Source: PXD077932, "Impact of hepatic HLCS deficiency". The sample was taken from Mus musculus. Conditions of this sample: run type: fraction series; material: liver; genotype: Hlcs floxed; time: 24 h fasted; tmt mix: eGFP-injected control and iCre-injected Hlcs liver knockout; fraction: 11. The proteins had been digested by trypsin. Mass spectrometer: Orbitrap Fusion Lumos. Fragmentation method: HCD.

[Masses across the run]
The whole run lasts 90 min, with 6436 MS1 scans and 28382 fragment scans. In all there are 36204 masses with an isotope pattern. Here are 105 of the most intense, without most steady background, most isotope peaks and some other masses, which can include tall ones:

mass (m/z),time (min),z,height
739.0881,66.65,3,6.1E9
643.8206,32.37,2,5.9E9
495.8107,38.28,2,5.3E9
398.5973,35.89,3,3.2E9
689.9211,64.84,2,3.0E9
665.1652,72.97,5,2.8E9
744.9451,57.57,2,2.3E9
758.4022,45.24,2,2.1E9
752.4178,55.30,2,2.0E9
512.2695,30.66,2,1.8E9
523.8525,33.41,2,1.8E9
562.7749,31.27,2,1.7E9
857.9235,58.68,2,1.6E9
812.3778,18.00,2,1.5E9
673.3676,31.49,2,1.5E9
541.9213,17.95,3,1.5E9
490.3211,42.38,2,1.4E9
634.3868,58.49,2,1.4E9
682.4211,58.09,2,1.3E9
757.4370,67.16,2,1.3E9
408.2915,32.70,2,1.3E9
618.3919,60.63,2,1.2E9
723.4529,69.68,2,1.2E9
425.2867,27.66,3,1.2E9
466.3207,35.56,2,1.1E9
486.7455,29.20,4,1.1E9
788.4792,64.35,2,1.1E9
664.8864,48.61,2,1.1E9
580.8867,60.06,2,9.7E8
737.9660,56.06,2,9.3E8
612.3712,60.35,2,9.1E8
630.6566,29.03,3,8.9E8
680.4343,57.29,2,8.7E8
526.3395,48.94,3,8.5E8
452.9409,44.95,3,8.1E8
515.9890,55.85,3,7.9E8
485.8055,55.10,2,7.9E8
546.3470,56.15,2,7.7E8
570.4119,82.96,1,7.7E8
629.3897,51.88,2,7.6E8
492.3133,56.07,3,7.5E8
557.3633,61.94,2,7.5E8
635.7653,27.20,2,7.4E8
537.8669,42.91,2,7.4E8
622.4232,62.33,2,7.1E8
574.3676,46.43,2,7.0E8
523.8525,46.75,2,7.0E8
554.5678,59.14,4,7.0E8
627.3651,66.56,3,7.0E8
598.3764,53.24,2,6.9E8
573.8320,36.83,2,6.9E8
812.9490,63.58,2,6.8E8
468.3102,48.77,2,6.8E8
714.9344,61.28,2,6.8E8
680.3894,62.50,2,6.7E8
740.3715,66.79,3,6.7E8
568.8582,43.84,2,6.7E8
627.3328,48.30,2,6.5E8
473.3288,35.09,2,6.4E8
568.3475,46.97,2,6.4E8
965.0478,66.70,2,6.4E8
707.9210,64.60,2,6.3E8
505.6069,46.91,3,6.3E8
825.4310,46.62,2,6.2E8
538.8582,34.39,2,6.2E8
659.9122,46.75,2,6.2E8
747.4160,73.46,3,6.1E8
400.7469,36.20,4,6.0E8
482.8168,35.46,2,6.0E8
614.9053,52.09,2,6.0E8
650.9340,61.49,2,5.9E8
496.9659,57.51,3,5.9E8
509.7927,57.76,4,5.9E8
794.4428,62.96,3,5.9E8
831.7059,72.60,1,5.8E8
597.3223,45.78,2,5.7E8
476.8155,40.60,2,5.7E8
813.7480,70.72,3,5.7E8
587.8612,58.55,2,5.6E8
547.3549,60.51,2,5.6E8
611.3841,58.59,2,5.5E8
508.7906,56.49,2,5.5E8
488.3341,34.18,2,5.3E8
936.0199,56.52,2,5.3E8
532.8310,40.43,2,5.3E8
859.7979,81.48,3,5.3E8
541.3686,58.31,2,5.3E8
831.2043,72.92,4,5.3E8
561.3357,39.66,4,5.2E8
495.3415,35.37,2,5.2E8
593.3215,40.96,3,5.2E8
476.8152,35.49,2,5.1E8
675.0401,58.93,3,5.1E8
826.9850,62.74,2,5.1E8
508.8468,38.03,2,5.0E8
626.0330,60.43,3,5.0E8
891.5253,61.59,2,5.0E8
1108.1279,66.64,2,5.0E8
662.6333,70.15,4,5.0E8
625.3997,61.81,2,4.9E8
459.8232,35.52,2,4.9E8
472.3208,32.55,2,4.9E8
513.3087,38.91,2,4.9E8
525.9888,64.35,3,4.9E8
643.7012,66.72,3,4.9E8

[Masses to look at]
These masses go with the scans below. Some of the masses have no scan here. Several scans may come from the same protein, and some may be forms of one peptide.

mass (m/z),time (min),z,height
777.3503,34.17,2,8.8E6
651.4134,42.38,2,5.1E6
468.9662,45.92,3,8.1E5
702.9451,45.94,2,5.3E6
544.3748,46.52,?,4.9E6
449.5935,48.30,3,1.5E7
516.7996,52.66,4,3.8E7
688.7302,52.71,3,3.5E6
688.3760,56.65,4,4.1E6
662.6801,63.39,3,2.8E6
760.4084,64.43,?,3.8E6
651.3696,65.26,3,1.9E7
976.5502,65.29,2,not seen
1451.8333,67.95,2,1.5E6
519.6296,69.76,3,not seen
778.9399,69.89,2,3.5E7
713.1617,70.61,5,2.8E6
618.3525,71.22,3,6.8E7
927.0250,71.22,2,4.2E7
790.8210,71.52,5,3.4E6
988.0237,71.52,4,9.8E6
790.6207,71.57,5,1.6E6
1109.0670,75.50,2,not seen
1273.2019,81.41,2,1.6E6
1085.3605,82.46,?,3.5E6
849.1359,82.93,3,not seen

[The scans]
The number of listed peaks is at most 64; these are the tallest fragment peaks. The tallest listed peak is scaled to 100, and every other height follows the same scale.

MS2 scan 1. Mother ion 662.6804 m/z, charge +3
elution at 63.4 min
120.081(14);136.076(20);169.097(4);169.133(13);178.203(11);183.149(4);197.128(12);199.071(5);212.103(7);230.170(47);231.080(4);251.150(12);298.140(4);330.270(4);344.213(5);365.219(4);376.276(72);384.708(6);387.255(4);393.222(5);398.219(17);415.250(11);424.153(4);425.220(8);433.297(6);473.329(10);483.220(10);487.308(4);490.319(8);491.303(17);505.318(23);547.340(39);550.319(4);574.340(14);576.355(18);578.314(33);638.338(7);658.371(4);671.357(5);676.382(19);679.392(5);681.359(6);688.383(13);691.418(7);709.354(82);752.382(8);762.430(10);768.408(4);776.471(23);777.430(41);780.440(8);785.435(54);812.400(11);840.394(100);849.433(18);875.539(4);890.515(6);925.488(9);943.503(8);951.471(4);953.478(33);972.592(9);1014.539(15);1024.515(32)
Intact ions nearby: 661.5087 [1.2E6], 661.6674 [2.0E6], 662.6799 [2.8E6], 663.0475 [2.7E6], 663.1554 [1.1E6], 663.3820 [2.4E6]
Match: [TMT6plex]-NAYMMIALPNM[Oxidation]DK[TMT6plex]
Confidence: 0.99
Interpreted peaks: 136.076 -> immonium Y | 212.103 -> int(PN) | 230.170 -> cleaved tag | 344.213 -> b1 | 376.276 -> y1 | 387.255 -> a2 | 393.222 -> y5-CH4SO++ | 415.250 -> b2 | 425.220 -> y5++ | 491.303 -> y2 | 550.319 -> a3 | 574.340 -> y3-CH4SO | 578.314 -> b3 | 638.338 -> y3 | 681.359 -> a4 | 688.383 -> y4-CH4SO | 709.354 -> b4 | 752.382 -> y4 | 785.435 -> y5-CH4SO | 812.400 -> a5 | 840.394 -> b5 | 849.433 -> y5 | 925.488 -> a6 | 953.478 -> b6 | 1024.515 -> b7

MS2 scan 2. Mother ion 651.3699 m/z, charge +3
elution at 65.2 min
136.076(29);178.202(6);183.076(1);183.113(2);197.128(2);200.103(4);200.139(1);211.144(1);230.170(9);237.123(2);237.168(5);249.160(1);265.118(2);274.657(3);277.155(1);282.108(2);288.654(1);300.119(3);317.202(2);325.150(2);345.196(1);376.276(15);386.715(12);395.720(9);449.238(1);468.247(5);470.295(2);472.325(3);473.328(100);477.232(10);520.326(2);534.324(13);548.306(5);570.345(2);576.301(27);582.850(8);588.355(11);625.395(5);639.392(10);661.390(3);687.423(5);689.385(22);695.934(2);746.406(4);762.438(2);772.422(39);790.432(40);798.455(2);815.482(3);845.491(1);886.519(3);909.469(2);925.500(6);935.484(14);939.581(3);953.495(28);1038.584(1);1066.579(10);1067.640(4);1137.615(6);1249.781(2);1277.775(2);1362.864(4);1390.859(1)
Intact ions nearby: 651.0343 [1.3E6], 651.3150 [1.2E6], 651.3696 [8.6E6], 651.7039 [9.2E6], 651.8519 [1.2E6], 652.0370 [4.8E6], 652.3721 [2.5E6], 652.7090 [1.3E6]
Match: [TMT6plex]-SC[Carbamidomethyl]VITYLAQVDPK[TMT6plex]
Confidence: 0.99
Interpreted peaks: 136.076 -> immonium Y | 200.103 -> int(AQ) | 230.170 -> cleaved tag | 237.123 -> int(TY-CO) | 237.168 -> y2++ | 249.160 -> int(YL-CO) | 265.118 -> int(TY) | 277.155 -> int(YL) | 317.202 -> b1 | 376.276 -> y1 | 449.238 -> a2 | 473.328 -> y2 | 477.232 -> b2 | 548.306 -> a3 | 570.345 -> y3-H2O | 576.301 -> b3 | 588.355 -> y3 | 661.390 -> a4 | 687.423 -> y4 | 689.385 -> b4 | 762.438 -> a5 | 772.422 -> b5-H2O | 790.432 -> b5 | 798.455 -> y5-NH3 | 815.482 -> y5 | 886.519 -> y6 | 925.500 -> a6 | 935.484 -> b6-H2O | 953.495 -> b6 | 1038.584 -> a7 | 1066.579 -> b7 | 1137.615 -> b8

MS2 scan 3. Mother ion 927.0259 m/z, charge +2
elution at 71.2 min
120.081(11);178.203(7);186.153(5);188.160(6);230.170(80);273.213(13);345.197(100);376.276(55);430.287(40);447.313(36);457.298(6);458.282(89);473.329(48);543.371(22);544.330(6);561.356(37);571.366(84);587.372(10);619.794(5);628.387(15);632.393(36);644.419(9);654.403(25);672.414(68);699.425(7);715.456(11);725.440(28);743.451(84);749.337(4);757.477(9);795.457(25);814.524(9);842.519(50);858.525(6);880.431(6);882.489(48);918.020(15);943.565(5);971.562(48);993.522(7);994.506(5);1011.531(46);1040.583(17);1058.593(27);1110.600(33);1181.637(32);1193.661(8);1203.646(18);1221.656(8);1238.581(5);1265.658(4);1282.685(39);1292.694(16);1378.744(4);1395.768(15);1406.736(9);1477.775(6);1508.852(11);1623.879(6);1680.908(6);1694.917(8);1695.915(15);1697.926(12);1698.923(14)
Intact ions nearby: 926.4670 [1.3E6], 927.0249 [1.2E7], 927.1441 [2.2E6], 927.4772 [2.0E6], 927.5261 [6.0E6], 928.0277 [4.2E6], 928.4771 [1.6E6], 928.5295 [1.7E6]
Match: [TMT6plex]-DLLTAVESYANAK[TMT6plex]
Confidence: 0.99
Interpreted peaks: 230.170 -> cleaved tag | 345.197 -> b1 | 376.276 -> y1 | 430.287 -> a2 | 447.313 -> y2 | 458.282 -> b2 | 543.371 -> a3 | 544.330 -> y3-NH3 | 561.356 -> y3 | 571.366 -> b3 | 632.393 -> y4 | 644.419 -> a4 | 654.403 -> b4-H2O | 672.414 -> b4 | 715.456 -> a5 | 725.440 -> b5-H2O | 743.451 -> b5 | 795.457 -> y5 | 814.524 -> a6 | 842.519 -> b6 | 882.489 -> y6 | 918.020 -> p-H2O++ | 943.565 -> a7 | 971.562 -> b7 | 993.522 -> y7-H2O | 994.506 -> y7-NH3 | 1011.531 -> y7 | 1040.583 -> b8-H2O | 1058.593 -> b8 | 1110.600 -> y8 | 1181.637 -> y9 | 1193.661 -> a9 | 1203.646 -> b9-H2O | 1221.656 -> b9 | 1265.658 -> y10-NH3 | 1282.685 -> y10 | 1292.694 -> b10 | 1378.744 -> y11-NH3 | 1395.768 -> y11 | 1406.736 -> b11 | 1477.775 -> b12 | 1508.852 -> y12

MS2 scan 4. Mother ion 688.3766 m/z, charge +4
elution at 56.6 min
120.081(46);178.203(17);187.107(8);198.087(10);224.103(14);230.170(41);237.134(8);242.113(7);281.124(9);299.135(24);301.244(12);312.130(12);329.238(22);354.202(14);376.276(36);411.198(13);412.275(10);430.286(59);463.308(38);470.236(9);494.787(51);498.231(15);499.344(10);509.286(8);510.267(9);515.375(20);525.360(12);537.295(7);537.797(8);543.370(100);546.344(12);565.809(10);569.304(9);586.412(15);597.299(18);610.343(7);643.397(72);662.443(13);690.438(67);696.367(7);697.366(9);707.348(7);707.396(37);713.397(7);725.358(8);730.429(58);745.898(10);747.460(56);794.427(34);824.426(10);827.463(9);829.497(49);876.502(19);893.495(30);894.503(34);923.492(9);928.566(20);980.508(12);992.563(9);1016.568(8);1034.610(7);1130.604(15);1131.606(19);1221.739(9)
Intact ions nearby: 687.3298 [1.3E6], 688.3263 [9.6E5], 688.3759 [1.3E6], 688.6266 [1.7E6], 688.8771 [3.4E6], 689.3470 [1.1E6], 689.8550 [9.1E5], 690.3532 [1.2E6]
Match: [TMT6plex]-VTIFGESAGGISVSSHVVSPM[Oxidation]SK[TMT6plex]
Confidence: 0.99
Interpreted peaks: 120.081 -> immonium F | 187.107 -> int(SV) | 230.170 -> cleaved tag | 237.134 -> int(HV) | 301.244 -> a1 | 312.130 -> int(SSH) | 329.238 -> b1 | 354.202 -> y4++ | 376.276 -> y1 | 411.198 -> int(VSSH) | 412.275 -> b2-H2O | 430.286 -> b2 | 463.308 -> y2 | 515.375 -> a3 | 525.360 -> b3-H2O | 543.370 -> b3 | 546.344 -> y3-CH4SO | 610.343 -> y3 | 643.397 -> y4-CH4SO | 662.443 -> a4 | 690.438 -> b4 | 707.396 -> y4 | 730.429 -> y5-CH4SO | 747.460 -> b5 | 794.427 -> y5 | 829.497 -> y6-CH4SO | 876.502 -> b6 | 893.495 -> y6 | 894.503 -> y6 iso1 | 928.566 -> y7-CH4SO | 992.563 -> y7 | 1016.568 -> b8-H2O | 1130.604 -> b10-H2O | 1131.606 -> b10-H2O iso1

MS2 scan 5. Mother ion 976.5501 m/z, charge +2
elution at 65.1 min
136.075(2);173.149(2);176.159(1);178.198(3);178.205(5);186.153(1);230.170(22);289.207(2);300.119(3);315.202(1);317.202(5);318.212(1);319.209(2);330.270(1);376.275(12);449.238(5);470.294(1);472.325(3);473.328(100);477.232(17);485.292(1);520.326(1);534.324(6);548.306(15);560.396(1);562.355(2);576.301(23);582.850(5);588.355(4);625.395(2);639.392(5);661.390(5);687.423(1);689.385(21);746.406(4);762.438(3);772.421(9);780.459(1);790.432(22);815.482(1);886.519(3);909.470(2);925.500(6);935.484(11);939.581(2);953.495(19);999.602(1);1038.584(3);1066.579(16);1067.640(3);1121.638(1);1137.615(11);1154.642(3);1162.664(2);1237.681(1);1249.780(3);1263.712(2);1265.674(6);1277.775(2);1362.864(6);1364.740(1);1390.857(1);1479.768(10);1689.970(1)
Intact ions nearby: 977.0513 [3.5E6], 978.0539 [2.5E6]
The same neutral mass as scan 2, in a different charge state and at about the same time. The peaks in common include that scan's b7, b8, y1, y2, y3, y4, y5 and y6.
Match: [TMT6plex]-SC[Carbamidomethyl]VITYLAQVDPK[TMT6plex]
Confidence: 0.99
Interpreted peaks: 136.075 -> immonium Y | 230.170 -> cleaved tag | 289.207 -> a1 | 317.202 -> b1 | 376.275 -> y1 | 449.238 -> a2 | 473.328 -> y2 | 477.232 -> b2 | 548.306 -> a3 | 576.301 -> b3 | 588.355 -> y3 | 661.390 -> a4 | 687.423 -> y4 | 689.385 -> b4 | 762.438 -> a5 | 772.421 -> b5-H2O | 790.432 -> b5 | 815.482 -> y5 | 886.519 -> y6 | 925.500 -> a6 | 935.484 -> b6-H2O | 953.495 -> b6 | 999.602 -> y7 | 1038.584 -> a7 | 1066.579 -> b7 | 1137.615 -> b8 | 1162.664 -> y8 | 1237.681 -> a9 | 1263.712 -> y9 | 1265.674 -> b9 | 1364.740 -> b10 | 1479.768 -> b11

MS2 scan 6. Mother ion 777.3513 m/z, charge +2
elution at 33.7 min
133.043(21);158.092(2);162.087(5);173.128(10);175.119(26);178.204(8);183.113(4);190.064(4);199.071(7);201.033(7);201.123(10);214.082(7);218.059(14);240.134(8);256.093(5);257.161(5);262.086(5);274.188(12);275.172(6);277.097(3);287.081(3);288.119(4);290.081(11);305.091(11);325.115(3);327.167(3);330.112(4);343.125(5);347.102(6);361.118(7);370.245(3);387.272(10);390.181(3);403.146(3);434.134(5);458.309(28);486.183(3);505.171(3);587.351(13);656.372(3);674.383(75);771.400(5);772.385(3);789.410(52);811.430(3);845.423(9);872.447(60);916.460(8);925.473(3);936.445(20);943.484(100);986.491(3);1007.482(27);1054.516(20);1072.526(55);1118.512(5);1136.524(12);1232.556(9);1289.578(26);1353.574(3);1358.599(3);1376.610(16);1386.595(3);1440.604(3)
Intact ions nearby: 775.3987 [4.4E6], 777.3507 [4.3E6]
Match: LSGC[Carbamidomethyl]EAM[Oxidation]DSEALVR
Confidence: 0.99
Interpreted peaks: 133.043 -> immonium C(cam) | 158.092 -> y1-NH3 | 173.128 -> a2 | 175.119 -> y1 | 183.113 -> b2-H2O | 190.064 -> int(GC[Carbamidomethyl]-CO) | 201.123 -> b2 | 218.059 -> int(GC[Carbamidomethyl]) | 240.134 -> b3-H2O | 257.161 -> y2-NH3 | 262.086 -> int(C[Carbamidomethyl]E-CO) | 274.188 -> y2 | 287.081 -> int(SGC[Carbamidomethyl]-H2O) | 288.119 -> int(SEA) | 290.081 -> int(C[Carbamidomethyl]E) | 305.091 -> int(SGC[Carbamidomethyl]) | 347.102 -> int(GC[Carbamidomethyl]E) | 361.118 -> int(C[Carbamidomethyl]EA) | 370.245 -> y3-NH3 | 387.272 -> y3 | 403.146 -> int(DSEA) | 434.134 -> int(SGC[Carbamidomethyl]E) | 458.309 -> y4 | 587.351 -> y5 | 656.372 -> y6-H2O | 674.383 -> y6 | 771.400 -> y7-H2O | 772.385 -> y7-NH3 | 789.410 -> y7 | 872.447 -> y8-CH4SO | 936.445 -> y8 | 943.484 -> y9-CH4SO | 1007.482 -> y9 | 1072.526 -> y10-CH4SO | 1118.512 -> y10-H2O | 1136.524 -> y10 | 1232.556 -> y11-CH4SO | 1289.578 -> y12-CH4SO | 1353.574 -> y12 | 1376.610 -> y13-CH4SO | 1440.604 -> y13

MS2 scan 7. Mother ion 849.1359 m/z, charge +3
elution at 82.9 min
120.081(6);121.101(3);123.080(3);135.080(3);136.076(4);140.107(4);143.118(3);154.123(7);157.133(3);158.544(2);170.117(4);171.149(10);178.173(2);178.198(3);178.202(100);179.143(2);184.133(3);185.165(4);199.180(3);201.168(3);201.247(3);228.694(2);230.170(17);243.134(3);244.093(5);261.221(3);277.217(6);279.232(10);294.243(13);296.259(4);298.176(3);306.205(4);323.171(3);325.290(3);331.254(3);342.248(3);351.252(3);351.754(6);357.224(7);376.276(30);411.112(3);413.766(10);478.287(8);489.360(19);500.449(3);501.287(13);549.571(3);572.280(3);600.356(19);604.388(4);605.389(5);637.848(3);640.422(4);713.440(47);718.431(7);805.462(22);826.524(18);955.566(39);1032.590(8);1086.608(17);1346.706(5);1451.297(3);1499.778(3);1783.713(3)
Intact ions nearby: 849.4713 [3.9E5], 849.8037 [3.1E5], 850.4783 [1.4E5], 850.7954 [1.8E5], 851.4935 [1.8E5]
Match: [TMT6plex]-GVDVIIEMLANENLSNDLK[TMT6plex]
Confidence: 0.99
Interpreted peaks: 230.170 -> cleaved tag | 243.134 -> int(IE) | 244.093 -> int(NE) | 376.276 -> y1 | 489.360 -> y2 | 501.287 -> b3 | 600.356 -> b4 | 604.388 -> y3 | 713.440 -> b5 | 718.431 -> y4 | 805.462 -> y5 | 826.524 -> b6 | 955.566 -> b7 | 1032.590 -> y7 | 1086.608 -> b8 | 1346.706 -> y10

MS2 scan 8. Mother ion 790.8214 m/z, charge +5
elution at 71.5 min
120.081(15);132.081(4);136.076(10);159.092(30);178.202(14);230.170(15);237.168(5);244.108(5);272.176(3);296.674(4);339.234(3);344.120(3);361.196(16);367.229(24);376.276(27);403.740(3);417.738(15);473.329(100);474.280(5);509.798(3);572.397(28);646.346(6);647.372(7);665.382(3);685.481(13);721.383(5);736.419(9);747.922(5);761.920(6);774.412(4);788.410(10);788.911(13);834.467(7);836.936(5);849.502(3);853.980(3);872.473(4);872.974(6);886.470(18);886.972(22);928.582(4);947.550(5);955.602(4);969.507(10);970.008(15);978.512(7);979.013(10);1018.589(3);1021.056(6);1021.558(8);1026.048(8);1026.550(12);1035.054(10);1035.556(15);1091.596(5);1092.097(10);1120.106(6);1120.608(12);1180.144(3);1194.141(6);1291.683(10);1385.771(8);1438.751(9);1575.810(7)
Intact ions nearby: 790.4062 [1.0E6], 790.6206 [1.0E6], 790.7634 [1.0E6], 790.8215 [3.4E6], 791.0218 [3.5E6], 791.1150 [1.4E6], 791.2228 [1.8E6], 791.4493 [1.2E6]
Match: [TMT6plex]-HPQELLASADFHPVPSIIGFNNDEYGWIVPK[TMT6plex] via the M+1 peak
Confidence: 0.98
Interpreted peaks: 120.081 -> immonium F | 136.076 -> immonium Y | 159.092 -> immonium W | 230.170 -> cleaved tag | 237.168 -> y2++ | 244.108 -> int(GW) | 296.674 -> b3++ | 339.234 -> a1 | 344.120 -> int(NND) | 361.196 -> b4++ | 367.229 -> b1 | 376.276 -> y1 | 417.738 -> b5++ | 473.329 -> y2 | 474.280 -> b6++ | 509.798 -> b7++ | 572.397 -> y3 | 646.346 -> b10++ | 685.481 -> y4 | 721.383 -> b4 | 788.410 -> b12++ | 788.911 -> b12++ iso1 | 834.467 -> b5 | 836.936 -> b13++ | 886.470 -> b14++ | 886.972 -> b14++ iso1 | 928.582 -> y6 | 947.550 -> b6 | 969.507 -> b16-H2O++ | 970.008 -> b16-NH3++ | 978.512 -> b16++ | 979.013 -> b16++ iso1 | 1018.589 -> b7 | 1026.048 -> b17-H2O++ | 1026.550 -> b17-NH3++ | 1035.054 -> b17++ | 1035.556 -> b17++ iso1 | 1091.596 -> b18++ | 1092.097 -> b18++ iso1 | 1120.106 -> b19++ | 1120.608 -> b19++ iso1 | 1291.683 -> b10 | 1438.751 -> b11 | 1575.810 -> b12

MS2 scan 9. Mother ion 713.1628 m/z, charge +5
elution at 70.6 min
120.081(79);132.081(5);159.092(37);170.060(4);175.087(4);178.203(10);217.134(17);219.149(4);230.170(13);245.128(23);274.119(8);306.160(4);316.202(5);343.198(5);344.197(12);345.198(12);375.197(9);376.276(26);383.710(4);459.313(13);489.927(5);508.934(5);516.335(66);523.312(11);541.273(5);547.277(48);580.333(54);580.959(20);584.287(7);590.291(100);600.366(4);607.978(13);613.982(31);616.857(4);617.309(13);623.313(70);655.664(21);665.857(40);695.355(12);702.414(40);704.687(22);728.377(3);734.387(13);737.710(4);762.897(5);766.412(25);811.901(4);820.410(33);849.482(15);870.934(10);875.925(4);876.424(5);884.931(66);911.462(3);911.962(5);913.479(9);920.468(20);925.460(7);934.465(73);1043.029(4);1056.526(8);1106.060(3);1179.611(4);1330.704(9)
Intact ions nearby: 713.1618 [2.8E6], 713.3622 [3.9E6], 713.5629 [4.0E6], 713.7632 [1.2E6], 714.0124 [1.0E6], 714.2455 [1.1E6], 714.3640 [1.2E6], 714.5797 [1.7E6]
Match: [TMT6plex]-DVRPPHVNADHGDEVPFVFGSFFWGM[Oxidation]K[TMT6plex]
Confidence: 0.99
Interpreted peaks: 120.081 -> immonium F | 159.092 -> immonium W | 217.134 -> int(PF-CO) | 230.170 -> cleaved tag | 245.128 -> int(PF) | 344.197 -> int(VPF) | 345.198 -> b1 | 375.197 -> y4-NH3++ | 376.276 -> y1 | 383.710 -> y4++ | 459.313 -> y2-CH4SO | 489.927 -> b11+++ | 508.934 -> b12+++ | 516.335 -> y3-CH4SO | 523.312 -> y2 | 547.277 -> b13+++ | 580.333 -> y3 | 590.291 -> b14+++ | 600.366 -> b3 | 623.313 -> b15+++ | 655.664 -> b16+++ | 665.857 -> b10++ | 702.414 -> y4-CH4SO | 704.687 -> b17+++ | 734.387 -> b11++ | 737.710 -> b18+++ | 762.897 -> b12++ | 766.412 -> y4 | 811.901 -> b13-NH3++ | 820.410 -> b13++ | 849.482 -> y5-CH4SO | 875.925 -> b14-H2O++ | 876.424 -> b14-NH3++ | 884.931 -> b14++ | 913.479 -> y5 | 925.460 -> b15-H2O++ | 934.465 -> b15++ | 1056.526 -> b17++ | 1106.060 -> b18++ | 1330.704 -> b10

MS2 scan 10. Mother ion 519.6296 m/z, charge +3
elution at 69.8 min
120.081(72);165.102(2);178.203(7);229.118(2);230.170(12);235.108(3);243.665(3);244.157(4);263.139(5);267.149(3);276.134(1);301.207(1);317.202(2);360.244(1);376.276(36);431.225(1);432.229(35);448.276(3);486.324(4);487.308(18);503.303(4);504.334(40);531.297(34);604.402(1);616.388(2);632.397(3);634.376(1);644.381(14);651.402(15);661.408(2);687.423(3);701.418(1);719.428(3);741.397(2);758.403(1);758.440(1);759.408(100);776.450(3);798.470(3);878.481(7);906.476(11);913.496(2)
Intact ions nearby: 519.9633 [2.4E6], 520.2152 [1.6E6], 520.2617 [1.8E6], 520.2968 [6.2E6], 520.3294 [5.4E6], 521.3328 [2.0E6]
Match: [TMT6plex]-SDVLDFFQK[TMT6plex]
Confidence: 0.99
Interpreted peaks: 120.081 -> immonium F | 229.118 -> int(LD) | 230.170 -> cleaved tag | 244.157 -> y2-NH3++ | 276.134 -> int(FQ) | 317.202 -> b1 | 376.276 -> y1 | 432.229 -> b2 | 486.324 -> y2-H2O | 487.308 -> y2-NH3 | 503.303 -> a3 | 504.334 -> y2 | 531.297 -> b3 | 616.388 -> a4 | 634.376 -> y3-NH3 | 644.381 -> b4 | 651.402 -> y3 | 741.397 -> b5-H2O | 759.408 -> b5 | 798.470 -> y4 | 878.481 -> a6 | 906.476 -> b6 | 913.496 -> y5

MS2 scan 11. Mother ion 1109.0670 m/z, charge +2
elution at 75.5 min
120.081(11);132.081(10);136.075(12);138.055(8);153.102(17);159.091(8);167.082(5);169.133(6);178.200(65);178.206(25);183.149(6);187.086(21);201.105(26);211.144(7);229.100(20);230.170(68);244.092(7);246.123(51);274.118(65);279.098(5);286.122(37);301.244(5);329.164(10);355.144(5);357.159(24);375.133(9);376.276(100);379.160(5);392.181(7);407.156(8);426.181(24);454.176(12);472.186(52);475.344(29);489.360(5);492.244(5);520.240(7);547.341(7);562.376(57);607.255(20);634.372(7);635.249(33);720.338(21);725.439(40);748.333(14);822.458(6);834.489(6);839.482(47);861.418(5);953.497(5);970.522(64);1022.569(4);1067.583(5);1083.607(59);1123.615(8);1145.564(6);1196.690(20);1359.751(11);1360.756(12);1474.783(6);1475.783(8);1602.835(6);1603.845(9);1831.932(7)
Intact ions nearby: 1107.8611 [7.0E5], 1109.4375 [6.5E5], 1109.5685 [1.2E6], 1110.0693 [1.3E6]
Match: SWLPMGADYIIMNYSVK[TMT6plex]
Confidence: 0.99
Interpreted peaks: 136.075 -> immonium Y | 159.091 -> immonium W | 183.149 -> int(LP-CO) | 201.105 -> int(PM-CO) | 211.144 -> int(LP) | 229.100 -> int(PM) | 230.170 -> cleaved tag | 244.092 -> int(GAD) | 246.123 -> a2 | 274.118 -> b2 | 279.098 -> int(DY) | 286.122 -> int(PMG) | 357.159 -> int(PMGA) | 375.133 -> int(MGAD) | 376.276 -> y1 | 392.181 -> int(DYI) | 407.156 -> int(GADY) | 472.186 -> int(PMGAD) | 475.344 -> y2 | 562.376 -> y3 | 635.249 -> int(PMGADY) | 725.439 -> y4 | 822.458 -> y5-NH3 | 839.482 -> y5 | 953.497 -> y6-NH3 | 970.522 -> y6 | 1083.607 -> y7 | 1196.690 -> y8 | 1359.751 -> y9 | 1360.756 -> y9 iso1 | 1474.783 -> y10 | 1475.783 -> y10 iso1 | 1602.835 -> y12 | 1603.845 -> y12 iso1

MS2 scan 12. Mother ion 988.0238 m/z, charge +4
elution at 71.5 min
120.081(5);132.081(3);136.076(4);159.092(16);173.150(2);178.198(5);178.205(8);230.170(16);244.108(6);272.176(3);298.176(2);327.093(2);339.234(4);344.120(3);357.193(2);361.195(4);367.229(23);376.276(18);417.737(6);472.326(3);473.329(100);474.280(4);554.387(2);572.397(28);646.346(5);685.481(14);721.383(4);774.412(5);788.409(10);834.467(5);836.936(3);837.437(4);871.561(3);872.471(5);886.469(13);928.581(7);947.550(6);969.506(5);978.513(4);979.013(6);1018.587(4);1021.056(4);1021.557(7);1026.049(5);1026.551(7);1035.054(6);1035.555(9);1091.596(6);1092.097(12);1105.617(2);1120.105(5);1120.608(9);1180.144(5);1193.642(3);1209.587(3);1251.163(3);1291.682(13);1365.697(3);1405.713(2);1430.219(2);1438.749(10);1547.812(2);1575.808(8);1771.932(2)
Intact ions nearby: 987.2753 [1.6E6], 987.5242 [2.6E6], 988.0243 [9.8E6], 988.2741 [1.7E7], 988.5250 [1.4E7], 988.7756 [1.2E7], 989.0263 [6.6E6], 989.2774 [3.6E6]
Match: [TMT6plex]-HPQELLASADFHPVPSIIGFNNDEYGWIVPK[TMT6plex]
Confidence: 0.99
Interpreted peaks: 120.081 -> immonium F | 136.076 -> immonium Y | 159.092 -> immonium W | 230.170 -> cleaved tag | 244.108 -> int(GW) | 298.176 -> int(PSI) | 339.234 -> a1 | 344.120 -> int(NND) | 357.193 -> int(GWI) | 361.195 -> b4++ | 367.229 -> b1 | 376.276 -> y1 | 417.737 -> b5++ | 473.329 -> y2 | 474.280 -> b6++ | 554.387 -> y3-H2O | 572.397 -> y3 | 646.346 -> b10++ | 685.481 -> y4 | 721.383 -> b4 | 788.409 -> b12++ | 834.467 -> b5 | 836.936 -> b13++ | 837.437 -> b13++ iso1 | 871.561 -> y5 | 886.469 -> b14++ | 928.581 -> y6 | 947.550 -> b6 | 969.506 -> b16-H2O++ | 978.513 -> b16++ | 979.013 -> b16++ iso1 | 1018.587 -> b7 | 1026.049 -> b17-H2O++ | 1026.551 -> b17-NH3++ | 1035.054 -> b17++ | 1035.555 -> b17++ iso1 | 1091.596 -> b18++ | 1092.097 -> b18++ iso1 | 1105.617 -> b8 | 1120.105 -> b19++ | 1120.608 -> b19++ iso1 | 1193.642 -> b20++ | 1291.682 -> b10 | 1438.749 -> b11 | 1547.812 -> a12 | 1575.808 -> b12 | 1771.932 -> b14

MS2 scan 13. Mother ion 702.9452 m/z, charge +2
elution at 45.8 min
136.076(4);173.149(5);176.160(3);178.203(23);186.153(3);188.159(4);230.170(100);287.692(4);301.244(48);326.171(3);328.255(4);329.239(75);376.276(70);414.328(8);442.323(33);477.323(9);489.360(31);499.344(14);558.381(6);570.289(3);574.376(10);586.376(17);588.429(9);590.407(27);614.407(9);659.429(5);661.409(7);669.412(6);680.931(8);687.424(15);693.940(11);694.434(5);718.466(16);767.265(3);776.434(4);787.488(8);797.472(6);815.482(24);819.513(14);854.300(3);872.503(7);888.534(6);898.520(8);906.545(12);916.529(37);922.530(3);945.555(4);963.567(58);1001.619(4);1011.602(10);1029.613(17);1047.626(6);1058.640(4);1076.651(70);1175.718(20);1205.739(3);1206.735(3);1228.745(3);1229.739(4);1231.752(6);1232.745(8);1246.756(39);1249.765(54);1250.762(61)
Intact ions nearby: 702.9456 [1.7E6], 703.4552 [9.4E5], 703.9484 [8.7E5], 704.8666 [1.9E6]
Match: [TMT6plex]-VIGSTQTIK[TMT6plex]
Confidence: 0.99
Interpreted peaks: 230.170 -> cleaved tag | 301.244 -> a1 | 329.239 -> b1 | 376.276 -> y1 | 414.328 -> a2 | 442.323 -> b2 | 489.360 -> y2 | 499.344 -> b3 | 558.381 -> a4 | 586.376 -> b4 | 590.407 -> y3 | 659.429 -> a5 | 669.412 -> b5-H2O | 687.424 -> b5 | 693.940 -> p-H2O++ | 694.434 -> p-NH3++ | 718.466 -> y4 | 787.488 -> a6 | 797.472 -> b6-H2O | 815.482 -> b6 | 819.513 -> y5 | 888.534 -> y6-H2O | 898.520 -> b7-H2O | 906.545 -> y6 | 916.529 -> b7 | 945.555 -> y7-H2O | 963.567 -> y7 | 1001.619 -> a8 | 1011.602 -> b8-H2O | 1029.613 -> b8 | 1058.640 -> y8-H2O | 1076.651 -> y8

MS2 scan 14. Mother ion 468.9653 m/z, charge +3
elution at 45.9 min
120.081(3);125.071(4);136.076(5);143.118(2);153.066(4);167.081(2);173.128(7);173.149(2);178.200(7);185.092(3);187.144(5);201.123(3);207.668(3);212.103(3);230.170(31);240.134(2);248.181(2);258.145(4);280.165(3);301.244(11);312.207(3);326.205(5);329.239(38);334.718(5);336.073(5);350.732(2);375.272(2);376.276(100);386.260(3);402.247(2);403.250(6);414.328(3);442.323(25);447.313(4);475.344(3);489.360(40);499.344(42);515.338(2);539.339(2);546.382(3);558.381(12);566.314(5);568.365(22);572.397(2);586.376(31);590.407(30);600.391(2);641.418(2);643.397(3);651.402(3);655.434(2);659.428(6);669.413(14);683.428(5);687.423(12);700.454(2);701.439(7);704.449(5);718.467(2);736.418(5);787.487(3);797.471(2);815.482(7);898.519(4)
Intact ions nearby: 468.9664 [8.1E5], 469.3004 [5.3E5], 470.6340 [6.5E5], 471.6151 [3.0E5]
The same neutral mass as scan 13, at another charge and at about the same time. Shared peaks include scan 13's b3, b4, b5, b6, y1, y2, y3 and y4.
Match: [TMT6plex]-VIGSTQTIK[TMT6plex]
Confidence: 0.99
Interpreted peaks: 230.170 -> cleaved tag | 240.134 -> int(IGS-H2O) | 258.145 -> int(IGS) | 301.244 -> a1 | 329.239 -> b1 | 350.732 -> y4-H2O++ | 376.276 -> y1 | 414.328 -> a2 | 442.323 -> b2 | 489.360 -> y2 | 499.344 -> b3 | 558.381 -> a4 | 568.365 -> b4-H2O | 572.397 -> y3-H2O | 586.376 -> b4 | 590.407 -> y3 | 659.428 -> a5 | 669.413 -> b5-H2O | 687.423 -> b5 | 700.454 -> y4-H2O | 701.439 -> y4-NH3 | 718.467 -> y4 | 787.487 -> a6 | 797.471 -> b6-H2O | 815.482 -> b6 | 898.519 -> b7-H2O

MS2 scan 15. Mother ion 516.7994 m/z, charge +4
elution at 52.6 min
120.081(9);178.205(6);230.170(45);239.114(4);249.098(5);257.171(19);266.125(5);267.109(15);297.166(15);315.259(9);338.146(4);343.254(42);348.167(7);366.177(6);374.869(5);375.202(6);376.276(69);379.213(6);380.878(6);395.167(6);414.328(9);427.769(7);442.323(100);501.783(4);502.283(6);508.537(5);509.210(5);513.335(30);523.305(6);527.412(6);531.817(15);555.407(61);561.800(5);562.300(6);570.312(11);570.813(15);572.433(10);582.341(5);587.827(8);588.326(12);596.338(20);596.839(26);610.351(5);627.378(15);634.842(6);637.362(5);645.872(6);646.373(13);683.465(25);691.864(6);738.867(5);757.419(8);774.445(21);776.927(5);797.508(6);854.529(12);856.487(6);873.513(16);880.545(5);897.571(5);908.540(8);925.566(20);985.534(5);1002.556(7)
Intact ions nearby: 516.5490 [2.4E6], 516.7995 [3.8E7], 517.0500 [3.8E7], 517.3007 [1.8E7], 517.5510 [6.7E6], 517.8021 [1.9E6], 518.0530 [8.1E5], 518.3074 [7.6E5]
Match: [TMT6plex]-LVLQNGAHEVFNHK[TMT6plex]
Confidence: 0.99
Interpreted peaks: 120.081 -> immonium F | 230.170 -> cleaved tag | 239.114 -> int(HE-CO) | 249.098 -> int(HE-H2O) | 257.171 -> y2++ | 266.125 -> int(GAH) | 267.109 -> int(HE) | 315.259 -> a1 | 338.146 -> int(AHE) | 343.254 -> b1 | 348.167 -> int(HEV-H2O) | 366.177 -> int(HEV) | 376.276 -> y1 | 379.213 -> y4-NH3++ | 395.167 -> int(GAHE) | 414.328 -> a2 | 442.323 -> b2 | 501.783 -> y6++ | 513.335 -> y2 | 523.305 -> b8-NH3++ | 527.412 -> a3 | 531.817 -> b8++ | 555.407 -> b3 | 561.800 -> y7-NH3++ | 570.312 -> y7++ | 570.813 -> y7++ iso1 | 587.827 -> b9-NH3++ | 588.326 -> b9-NH3++ iso1 | 596.338 -> b9++ | 596.839 -> b9++ iso1 | 610.351 -> y3-NH3 | 627.378 -> y3 | 637.362 -> b10-NH3++ | 645.872 -> b10++ | 683.465 -> b4 | 757.419 -> y4-NH3 | 774.445 -> y4 | 797.508 -> b5 | 854.529 -> b6 | 856.487 -> y5-NH3 | 873.513 -> y5 | 897.571 -> a7 | 908.540 -> b7-NH3 | 925.566 -> b7 | 985.534 -> y6-NH3 | 1002.556 -> y6

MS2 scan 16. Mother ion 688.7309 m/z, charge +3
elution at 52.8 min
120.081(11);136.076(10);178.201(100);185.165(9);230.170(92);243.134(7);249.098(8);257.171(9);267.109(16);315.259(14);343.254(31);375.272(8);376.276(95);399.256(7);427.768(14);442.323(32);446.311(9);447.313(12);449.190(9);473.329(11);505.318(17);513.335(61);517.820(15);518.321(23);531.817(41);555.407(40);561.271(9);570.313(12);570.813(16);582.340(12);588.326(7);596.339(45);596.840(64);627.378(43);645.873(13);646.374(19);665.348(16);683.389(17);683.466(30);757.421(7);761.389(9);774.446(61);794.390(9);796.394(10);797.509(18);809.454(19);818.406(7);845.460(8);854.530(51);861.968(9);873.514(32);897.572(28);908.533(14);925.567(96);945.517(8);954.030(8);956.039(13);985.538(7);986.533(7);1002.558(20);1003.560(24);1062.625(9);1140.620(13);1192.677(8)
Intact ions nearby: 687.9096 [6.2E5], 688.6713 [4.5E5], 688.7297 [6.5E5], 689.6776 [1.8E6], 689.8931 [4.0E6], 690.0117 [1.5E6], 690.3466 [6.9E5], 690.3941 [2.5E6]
The same neutral mass as scan 15, in a different charge state and at about the same time. Recurring here: that scan's y1, y2, y2++, y3, y4, y5, y6 and y7++.
Match: [TMT6plex]-LVLQNGAHEVFNHK[TMT6plex]
Confidence: 0.99
Interpreted peaks: 120.081 -> immonium F | 230.170 -> cleaved tag | 249.098 -> int(HE-H2O) | 257.171 -> y2++ | 267.109 -> int(HE) | 315.259 -> a1 | 343.254 -> b1 | 376.276 -> y1 | 442.323 -> b2 | 513.335 -> y2 | 531.817 -> b8++ | 555.407 -> b3 | 570.313 -> y7++ | 570.813 -> y7++ iso1 | 596.339 -> b9++ | 596.840 -> b9++ iso1 | 627.378 -> y3 | 645.873 -> b10++ | 646.374 -> b10++ iso1 | 683.466 -> b4 | 757.421 -> y4-NH3 | 774.446 -> y4 | 797.509 -> b5 | 854.530 -> b6 | 873.514 -> y5 | 897.572 -> a7 | 908.533 -> b7-NH3 | 925.567 -> b7 | 985.538 -> y6-NH3 | 986.533 -> y6-NH3 iso1 | 1002.558 -> y6 | 1003.560 -> y6 iso1 | 1062.625 -> b8

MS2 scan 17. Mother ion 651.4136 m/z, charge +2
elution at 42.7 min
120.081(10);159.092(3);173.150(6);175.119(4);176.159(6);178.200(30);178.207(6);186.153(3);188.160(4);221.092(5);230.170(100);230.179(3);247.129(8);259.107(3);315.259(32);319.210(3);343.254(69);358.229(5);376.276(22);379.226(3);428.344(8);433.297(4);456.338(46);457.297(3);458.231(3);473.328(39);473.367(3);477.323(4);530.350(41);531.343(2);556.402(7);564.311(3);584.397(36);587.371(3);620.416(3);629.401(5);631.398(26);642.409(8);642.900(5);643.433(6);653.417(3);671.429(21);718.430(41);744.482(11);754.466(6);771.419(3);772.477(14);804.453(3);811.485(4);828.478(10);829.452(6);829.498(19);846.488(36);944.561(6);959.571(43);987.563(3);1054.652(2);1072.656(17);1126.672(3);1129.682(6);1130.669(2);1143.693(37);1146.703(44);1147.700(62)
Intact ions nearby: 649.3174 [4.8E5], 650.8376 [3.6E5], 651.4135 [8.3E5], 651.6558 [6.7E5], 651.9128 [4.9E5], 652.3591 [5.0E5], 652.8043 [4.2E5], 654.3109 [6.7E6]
Match: [TMT6plex]-LIQSTGPK[TMT6plex]
Confidence: 0.99
Interpreted peaks: 230.170 -> cleaved tag | 315.259 -> a1 | 343.254 -> b1 | 376.276 -> y1 | 428.344 -> a2 | 456.338 -> b2 | 473.328 -> y2 | 530.350 -> y3 | 556.402 -> a3 | 584.397 -> b3 | 631.398 -> y4 | 642.409 -> p-H2O++ | 642.900 -> p-NH3++ | 643.433 -> a4 | 653.417 -> b4-H2O | 671.429 -> b4 | 718.430 -> y5 | 744.482 -> a5 | 754.466 -> b5-H2O | 772.477 -> b5 | 811.485 -> b6-H2O | 828.478 -> y6-H2O | 829.498 -> b6 | 846.488 -> y6 | 959.571 -> y7

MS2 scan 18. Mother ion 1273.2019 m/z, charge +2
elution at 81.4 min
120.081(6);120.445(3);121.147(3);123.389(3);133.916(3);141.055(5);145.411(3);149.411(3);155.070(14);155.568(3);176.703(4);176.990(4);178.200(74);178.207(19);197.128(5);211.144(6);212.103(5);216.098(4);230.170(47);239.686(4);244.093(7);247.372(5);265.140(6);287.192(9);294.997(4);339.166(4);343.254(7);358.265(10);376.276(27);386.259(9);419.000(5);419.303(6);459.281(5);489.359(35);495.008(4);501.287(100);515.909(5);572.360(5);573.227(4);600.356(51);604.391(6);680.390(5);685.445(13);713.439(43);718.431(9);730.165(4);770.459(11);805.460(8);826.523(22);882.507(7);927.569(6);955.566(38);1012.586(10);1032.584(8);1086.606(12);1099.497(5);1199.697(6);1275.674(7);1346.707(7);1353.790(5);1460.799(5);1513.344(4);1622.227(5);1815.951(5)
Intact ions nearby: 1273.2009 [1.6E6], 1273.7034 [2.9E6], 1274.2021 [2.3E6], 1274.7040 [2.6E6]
Same neutral mass as scan 7, in a different charge state, but 2 min earlier. Shared peaks include scan 7's b8, y1, y2, y3, y4, y5, y7 and y10.
Match: [TMT6plex]-GVDVIIEMLANENLSNDLK[TMT6plex]
Confidence: 0.99
Interpreted peaks: 216.098 -> int(NE-CO) | 230.170 -> cleaved tag | 244.093 -> int(NE) | 287.192 -> b1 | 358.265 -> a2 | 376.276 -> y1 | 386.259 -> b2 | 489.359 -> y2 | 501.287 -> b3 | 572.360 -> a4 | 600.356 -> b4 | 604.391 -> y3 | 685.445 -> a5 | 713.439 -> b5 | 718.431 -> y4 | 805.460 -> y5 | 826.523 -> b6 | 927.569 -> a7 | 955.566 -> b7 | 1032.584 -> y7 | 1086.606 -> b8 | 1199.697 -> b9 | 1275.674 -> y9 | 1346.707 -> y10 | 1815.951 -> y14-NH3

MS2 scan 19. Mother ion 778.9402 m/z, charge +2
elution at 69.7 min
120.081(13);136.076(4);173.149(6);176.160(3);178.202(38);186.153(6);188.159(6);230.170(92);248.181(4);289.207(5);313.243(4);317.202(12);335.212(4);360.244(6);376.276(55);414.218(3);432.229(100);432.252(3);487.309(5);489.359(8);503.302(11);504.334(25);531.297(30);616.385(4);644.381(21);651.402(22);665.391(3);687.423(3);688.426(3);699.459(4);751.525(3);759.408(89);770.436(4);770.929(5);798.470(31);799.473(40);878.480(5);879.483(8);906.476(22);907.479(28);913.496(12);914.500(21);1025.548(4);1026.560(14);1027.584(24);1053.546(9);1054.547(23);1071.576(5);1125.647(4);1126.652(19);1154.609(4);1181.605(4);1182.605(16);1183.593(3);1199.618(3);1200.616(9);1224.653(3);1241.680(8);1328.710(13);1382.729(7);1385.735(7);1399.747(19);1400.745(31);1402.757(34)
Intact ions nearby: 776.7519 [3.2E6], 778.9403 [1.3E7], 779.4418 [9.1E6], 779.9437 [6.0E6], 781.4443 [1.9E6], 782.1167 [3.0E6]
The same neutral mass as scan 10, at another charge and at about the same time. Shared peaks include scan 10's b4, b5, b6, y1, y2, y3, y4 and y5.
Match: [TMT6plex]-SDVLDFFQK[TMT6plex]
Confidence: 0.99
Interpreted peaks: 120.081 -> immonium F | 230.170 -> cleaved tag | 289.207 -> a1 | 317.202 -> b1 | 376.276 -> y1 | 414.218 -> b2-H2O | 432.229 -> b2 | 487.309 -> y2-NH3 | 503.302 -> a3 | 504.334 -> y2 | 531.297 -> b3 | 616.385 -> a4 | 644.381 -> b4 | 651.402 -> y3 | 759.408 -> b5 | 798.470 -> y4 | 878.480 -> a6 | 906.476 -> b6 | 913.496 -> y5 | 1025.548 -> a7 | 1053.546 -> b7 | 1125.647 -> y7 | 1181.605 -> b8

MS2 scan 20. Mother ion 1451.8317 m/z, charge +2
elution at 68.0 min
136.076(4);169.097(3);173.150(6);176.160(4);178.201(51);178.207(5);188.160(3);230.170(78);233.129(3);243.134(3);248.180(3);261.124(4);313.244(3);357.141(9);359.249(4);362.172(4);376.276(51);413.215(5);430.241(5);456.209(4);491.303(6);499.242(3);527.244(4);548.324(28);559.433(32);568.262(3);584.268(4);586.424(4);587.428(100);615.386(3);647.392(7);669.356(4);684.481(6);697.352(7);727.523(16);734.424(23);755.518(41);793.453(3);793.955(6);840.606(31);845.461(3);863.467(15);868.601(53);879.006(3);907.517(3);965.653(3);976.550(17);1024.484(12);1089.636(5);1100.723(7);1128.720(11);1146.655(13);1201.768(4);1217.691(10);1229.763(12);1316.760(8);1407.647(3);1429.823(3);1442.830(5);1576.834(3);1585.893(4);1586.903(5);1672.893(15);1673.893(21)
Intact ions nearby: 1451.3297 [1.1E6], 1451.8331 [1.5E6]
Match: [TMT6plex]-K[TMT6plex]PALPYTPGSDVAGIIESVGDK[TMT6plex] via the M+1 peak
Confidence: 0.99
Interpreted peaks: 136.076 -> immonium Y | 169.097 -> int(PA) | 230.170 -> cleaved tag | 233.129 -> int(PY-CO) | 243.134 -> int(IE) | 261.124 -> int(PY) | 357.141 -> int(PGSD) | 359.249 -> y1-NH3 | 362.172 -> int(PYT) | 376.276 -> y1 | 456.209 -> int(PGSDV) | 491.303 -> y2 | 527.244 -> int(PGSDVA) | 548.324 -> y3 | 559.433 -> a1 | 587.428 -> b1 | 647.392 -> y4 | 684.481 -> b2 | 727.523 -> a3 | 734.424 -> y5 | 755.518 -> b3 | 793.453 -> b11++ | 793.955 -> b11++ iso1 | 840.606 -> a4 | 845.461 -> y6-H2O | 863.467 -> y6 | 868.601 -> b4 | 965.653 -> b5 | 976.550 -> y7 | 1089.636 -> y8 | 1100.723 -> a6 | 1128.720 -> b6 | 1146.655 -> y9 | 1201.768 -> a7 | 1217.691 -> y10 | 1229.763 -> b7 | 1316.760 -> y11 | 1585.893 -> b11 | 1586.903 -> b11 iso1 | 1672.893 -> y15 | 1673.893 -> y15 iso1

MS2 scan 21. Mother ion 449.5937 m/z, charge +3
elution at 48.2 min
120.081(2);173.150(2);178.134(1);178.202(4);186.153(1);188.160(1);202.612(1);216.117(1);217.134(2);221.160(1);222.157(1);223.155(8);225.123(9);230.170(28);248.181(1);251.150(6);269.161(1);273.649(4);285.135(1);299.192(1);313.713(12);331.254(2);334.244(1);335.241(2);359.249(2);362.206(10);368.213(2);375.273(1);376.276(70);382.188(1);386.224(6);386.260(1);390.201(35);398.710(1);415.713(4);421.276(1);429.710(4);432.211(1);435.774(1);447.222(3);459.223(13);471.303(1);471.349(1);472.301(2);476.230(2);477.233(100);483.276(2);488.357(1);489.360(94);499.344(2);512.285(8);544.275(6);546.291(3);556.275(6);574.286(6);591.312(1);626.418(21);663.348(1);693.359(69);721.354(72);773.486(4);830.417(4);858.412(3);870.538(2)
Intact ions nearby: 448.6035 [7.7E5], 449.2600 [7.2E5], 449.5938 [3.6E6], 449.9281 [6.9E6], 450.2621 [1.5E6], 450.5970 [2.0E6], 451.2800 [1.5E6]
Match: [TMT6plex]-C[Carbamidomethyl]SPFHLK[TMT6plex]
Confidence: 0.99
Interpreted peaks: 120.081 -> immonium F | 223.155 -> int(HL-CO) | 230.170 -> cleaved tag | 251.150 -> int(HL) | 285.135 -> int(FH) | 313.713 -> y3++ | 359.249 -> y1-NH3 | 362.206 -> a1 | 376.276 -> y1 | 382.188 -> int(PFH) | 390.201 -> b1 | 429.710 -> b5++ | 435.774 -> y5++ | 459.223 -> b2-H2O | 471.349 -> y2-H2O | 477.233 -> b2 | 489.360 -> y2 | 546.291 -> a3 | 556.275 -> b3-H2O | 574.286 -> b3 | 626.418 -> y3 | 693.359 -> a4 | 721.354 -> b4 | 773.486 -> y4 | 830.417 -> a5 | 858.412 -> b5 | 870.538 -> y5

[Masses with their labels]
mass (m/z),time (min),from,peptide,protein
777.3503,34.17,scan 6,LSGC[Carbamidomethyl]EAM[Oxidation]DSEALVR,Ces2g
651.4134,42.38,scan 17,[TMT6plex]-LIQSTGPK[TMT6plex],Stard10
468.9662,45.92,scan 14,[TMT6plex]-VIGSTQTIK[TMT6plex],Ces2g
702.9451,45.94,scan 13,[TMT6plex]-VIGSTQTIK[TMT6plex],Ces2g
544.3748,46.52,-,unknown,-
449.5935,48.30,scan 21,[TMT6plex]-C[Carbamidomethyl]SPFHLK[TMT6plex],Kmo
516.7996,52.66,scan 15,[TMT6plex]-LVLQNGAHEVFNHK[TMT6plex],Cryz
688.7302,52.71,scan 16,[TMT6plex]-LVLQNGAHEVFNHK[TMT6plex],Cryz
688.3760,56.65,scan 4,[TMT6plex]-VTIFGESAGGISVSSHVVSPM[Oxidation]SK[TMT6plex],Ces2g
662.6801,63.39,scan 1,[TMT6plex]-NAYMMIALPNM[Oxidation]DK[TMT6plex],Kmo
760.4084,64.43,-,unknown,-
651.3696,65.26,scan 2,[TMT6plex]-SC[Carbamidomethyl]VITYLAQVDPK[TMT6plex],Stard10
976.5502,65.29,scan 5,[TMT6plex]-SC[Carbamidomethyl]VITYLAQVDPK[TMT6plex],Stard10
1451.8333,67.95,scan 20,[TMT6plex]-K[TMT6plex]PALPYTPGSDVAGIIESVGDK[TMT6plex] via the M+1 peak,Cryz
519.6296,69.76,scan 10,[TMT6plex]-SDVLDFFQK[TMT6plex],Kmo
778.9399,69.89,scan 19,[TMT6plex]-SDVLDFFQK[TMT6plex],Kmo
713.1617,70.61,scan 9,[TMT6plex]-DVRPPHVNADHGDEVPFVFGSFFWGM[Oxidation]K[TMT6plex],Ces2g
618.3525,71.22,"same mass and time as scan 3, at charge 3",[TMT6plex]-DLLTAVESYANAK[TMT6plex],Kmo
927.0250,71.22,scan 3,[TMT6plex]-DLLTAVESYANAK[TMT6plex],Kmo
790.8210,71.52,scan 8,[TMT6plex]-HPQELLASADFHPVPSIIGFNNDEYGWIVPK[TMT6plex] via the M+1 peak,Ces2g
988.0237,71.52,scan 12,[TMT6plex]-HPQELLASADFHPVPSIIGFNNDEYGWIVPK[TMT6plex],Ces2g
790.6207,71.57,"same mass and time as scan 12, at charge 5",[TMT6plex]-HPQELLASADFHPVPSIIGFNNDEYGWIVPK[TMT6plex],Ces2g
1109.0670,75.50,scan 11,SWLPMGADYIIMNYSVK[TMT6plex],Stard10
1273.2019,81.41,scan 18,[TMT6plex]-GVDVIIEMLANENLSNDLK[TMT6plex],Cryz
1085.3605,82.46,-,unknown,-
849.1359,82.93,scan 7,[TMT6plex]-GVDVIIEMLANENLSNDLK[TMT6plex],Cryz

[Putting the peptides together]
- Scans 1, 3, 10, 19 and 21: 4 peptides of Kynurenine 3-monooxygenase (Kmo, Q91WN4). These scans cover residues 117-129, 219-231, 251-259 and 290-296 of its 479 residues.
- Scans 2, 5, 11 and 17: 3 peptides of START domain-containing protein 10 (Stard10, Q9JMD3). These scans cover residues 135-151 and 172-192 of its 291 residues.
- Scans 4, 6, 8, 9, 12, 13 and 14: 5 peptides of Carboxylic ester hydrolase (Ces2g, E9PV38). These scans cover residues 223-245, 278-291, 323-362 and 448-474 of its 560 residues.
- Scans 7, 15, 16, 18 and 20: 3 peptides of Quinone oxidoreductase (Cryz, P47199). These scans cover residues 62-83, 188-201 and 219-237 of its 331 residues.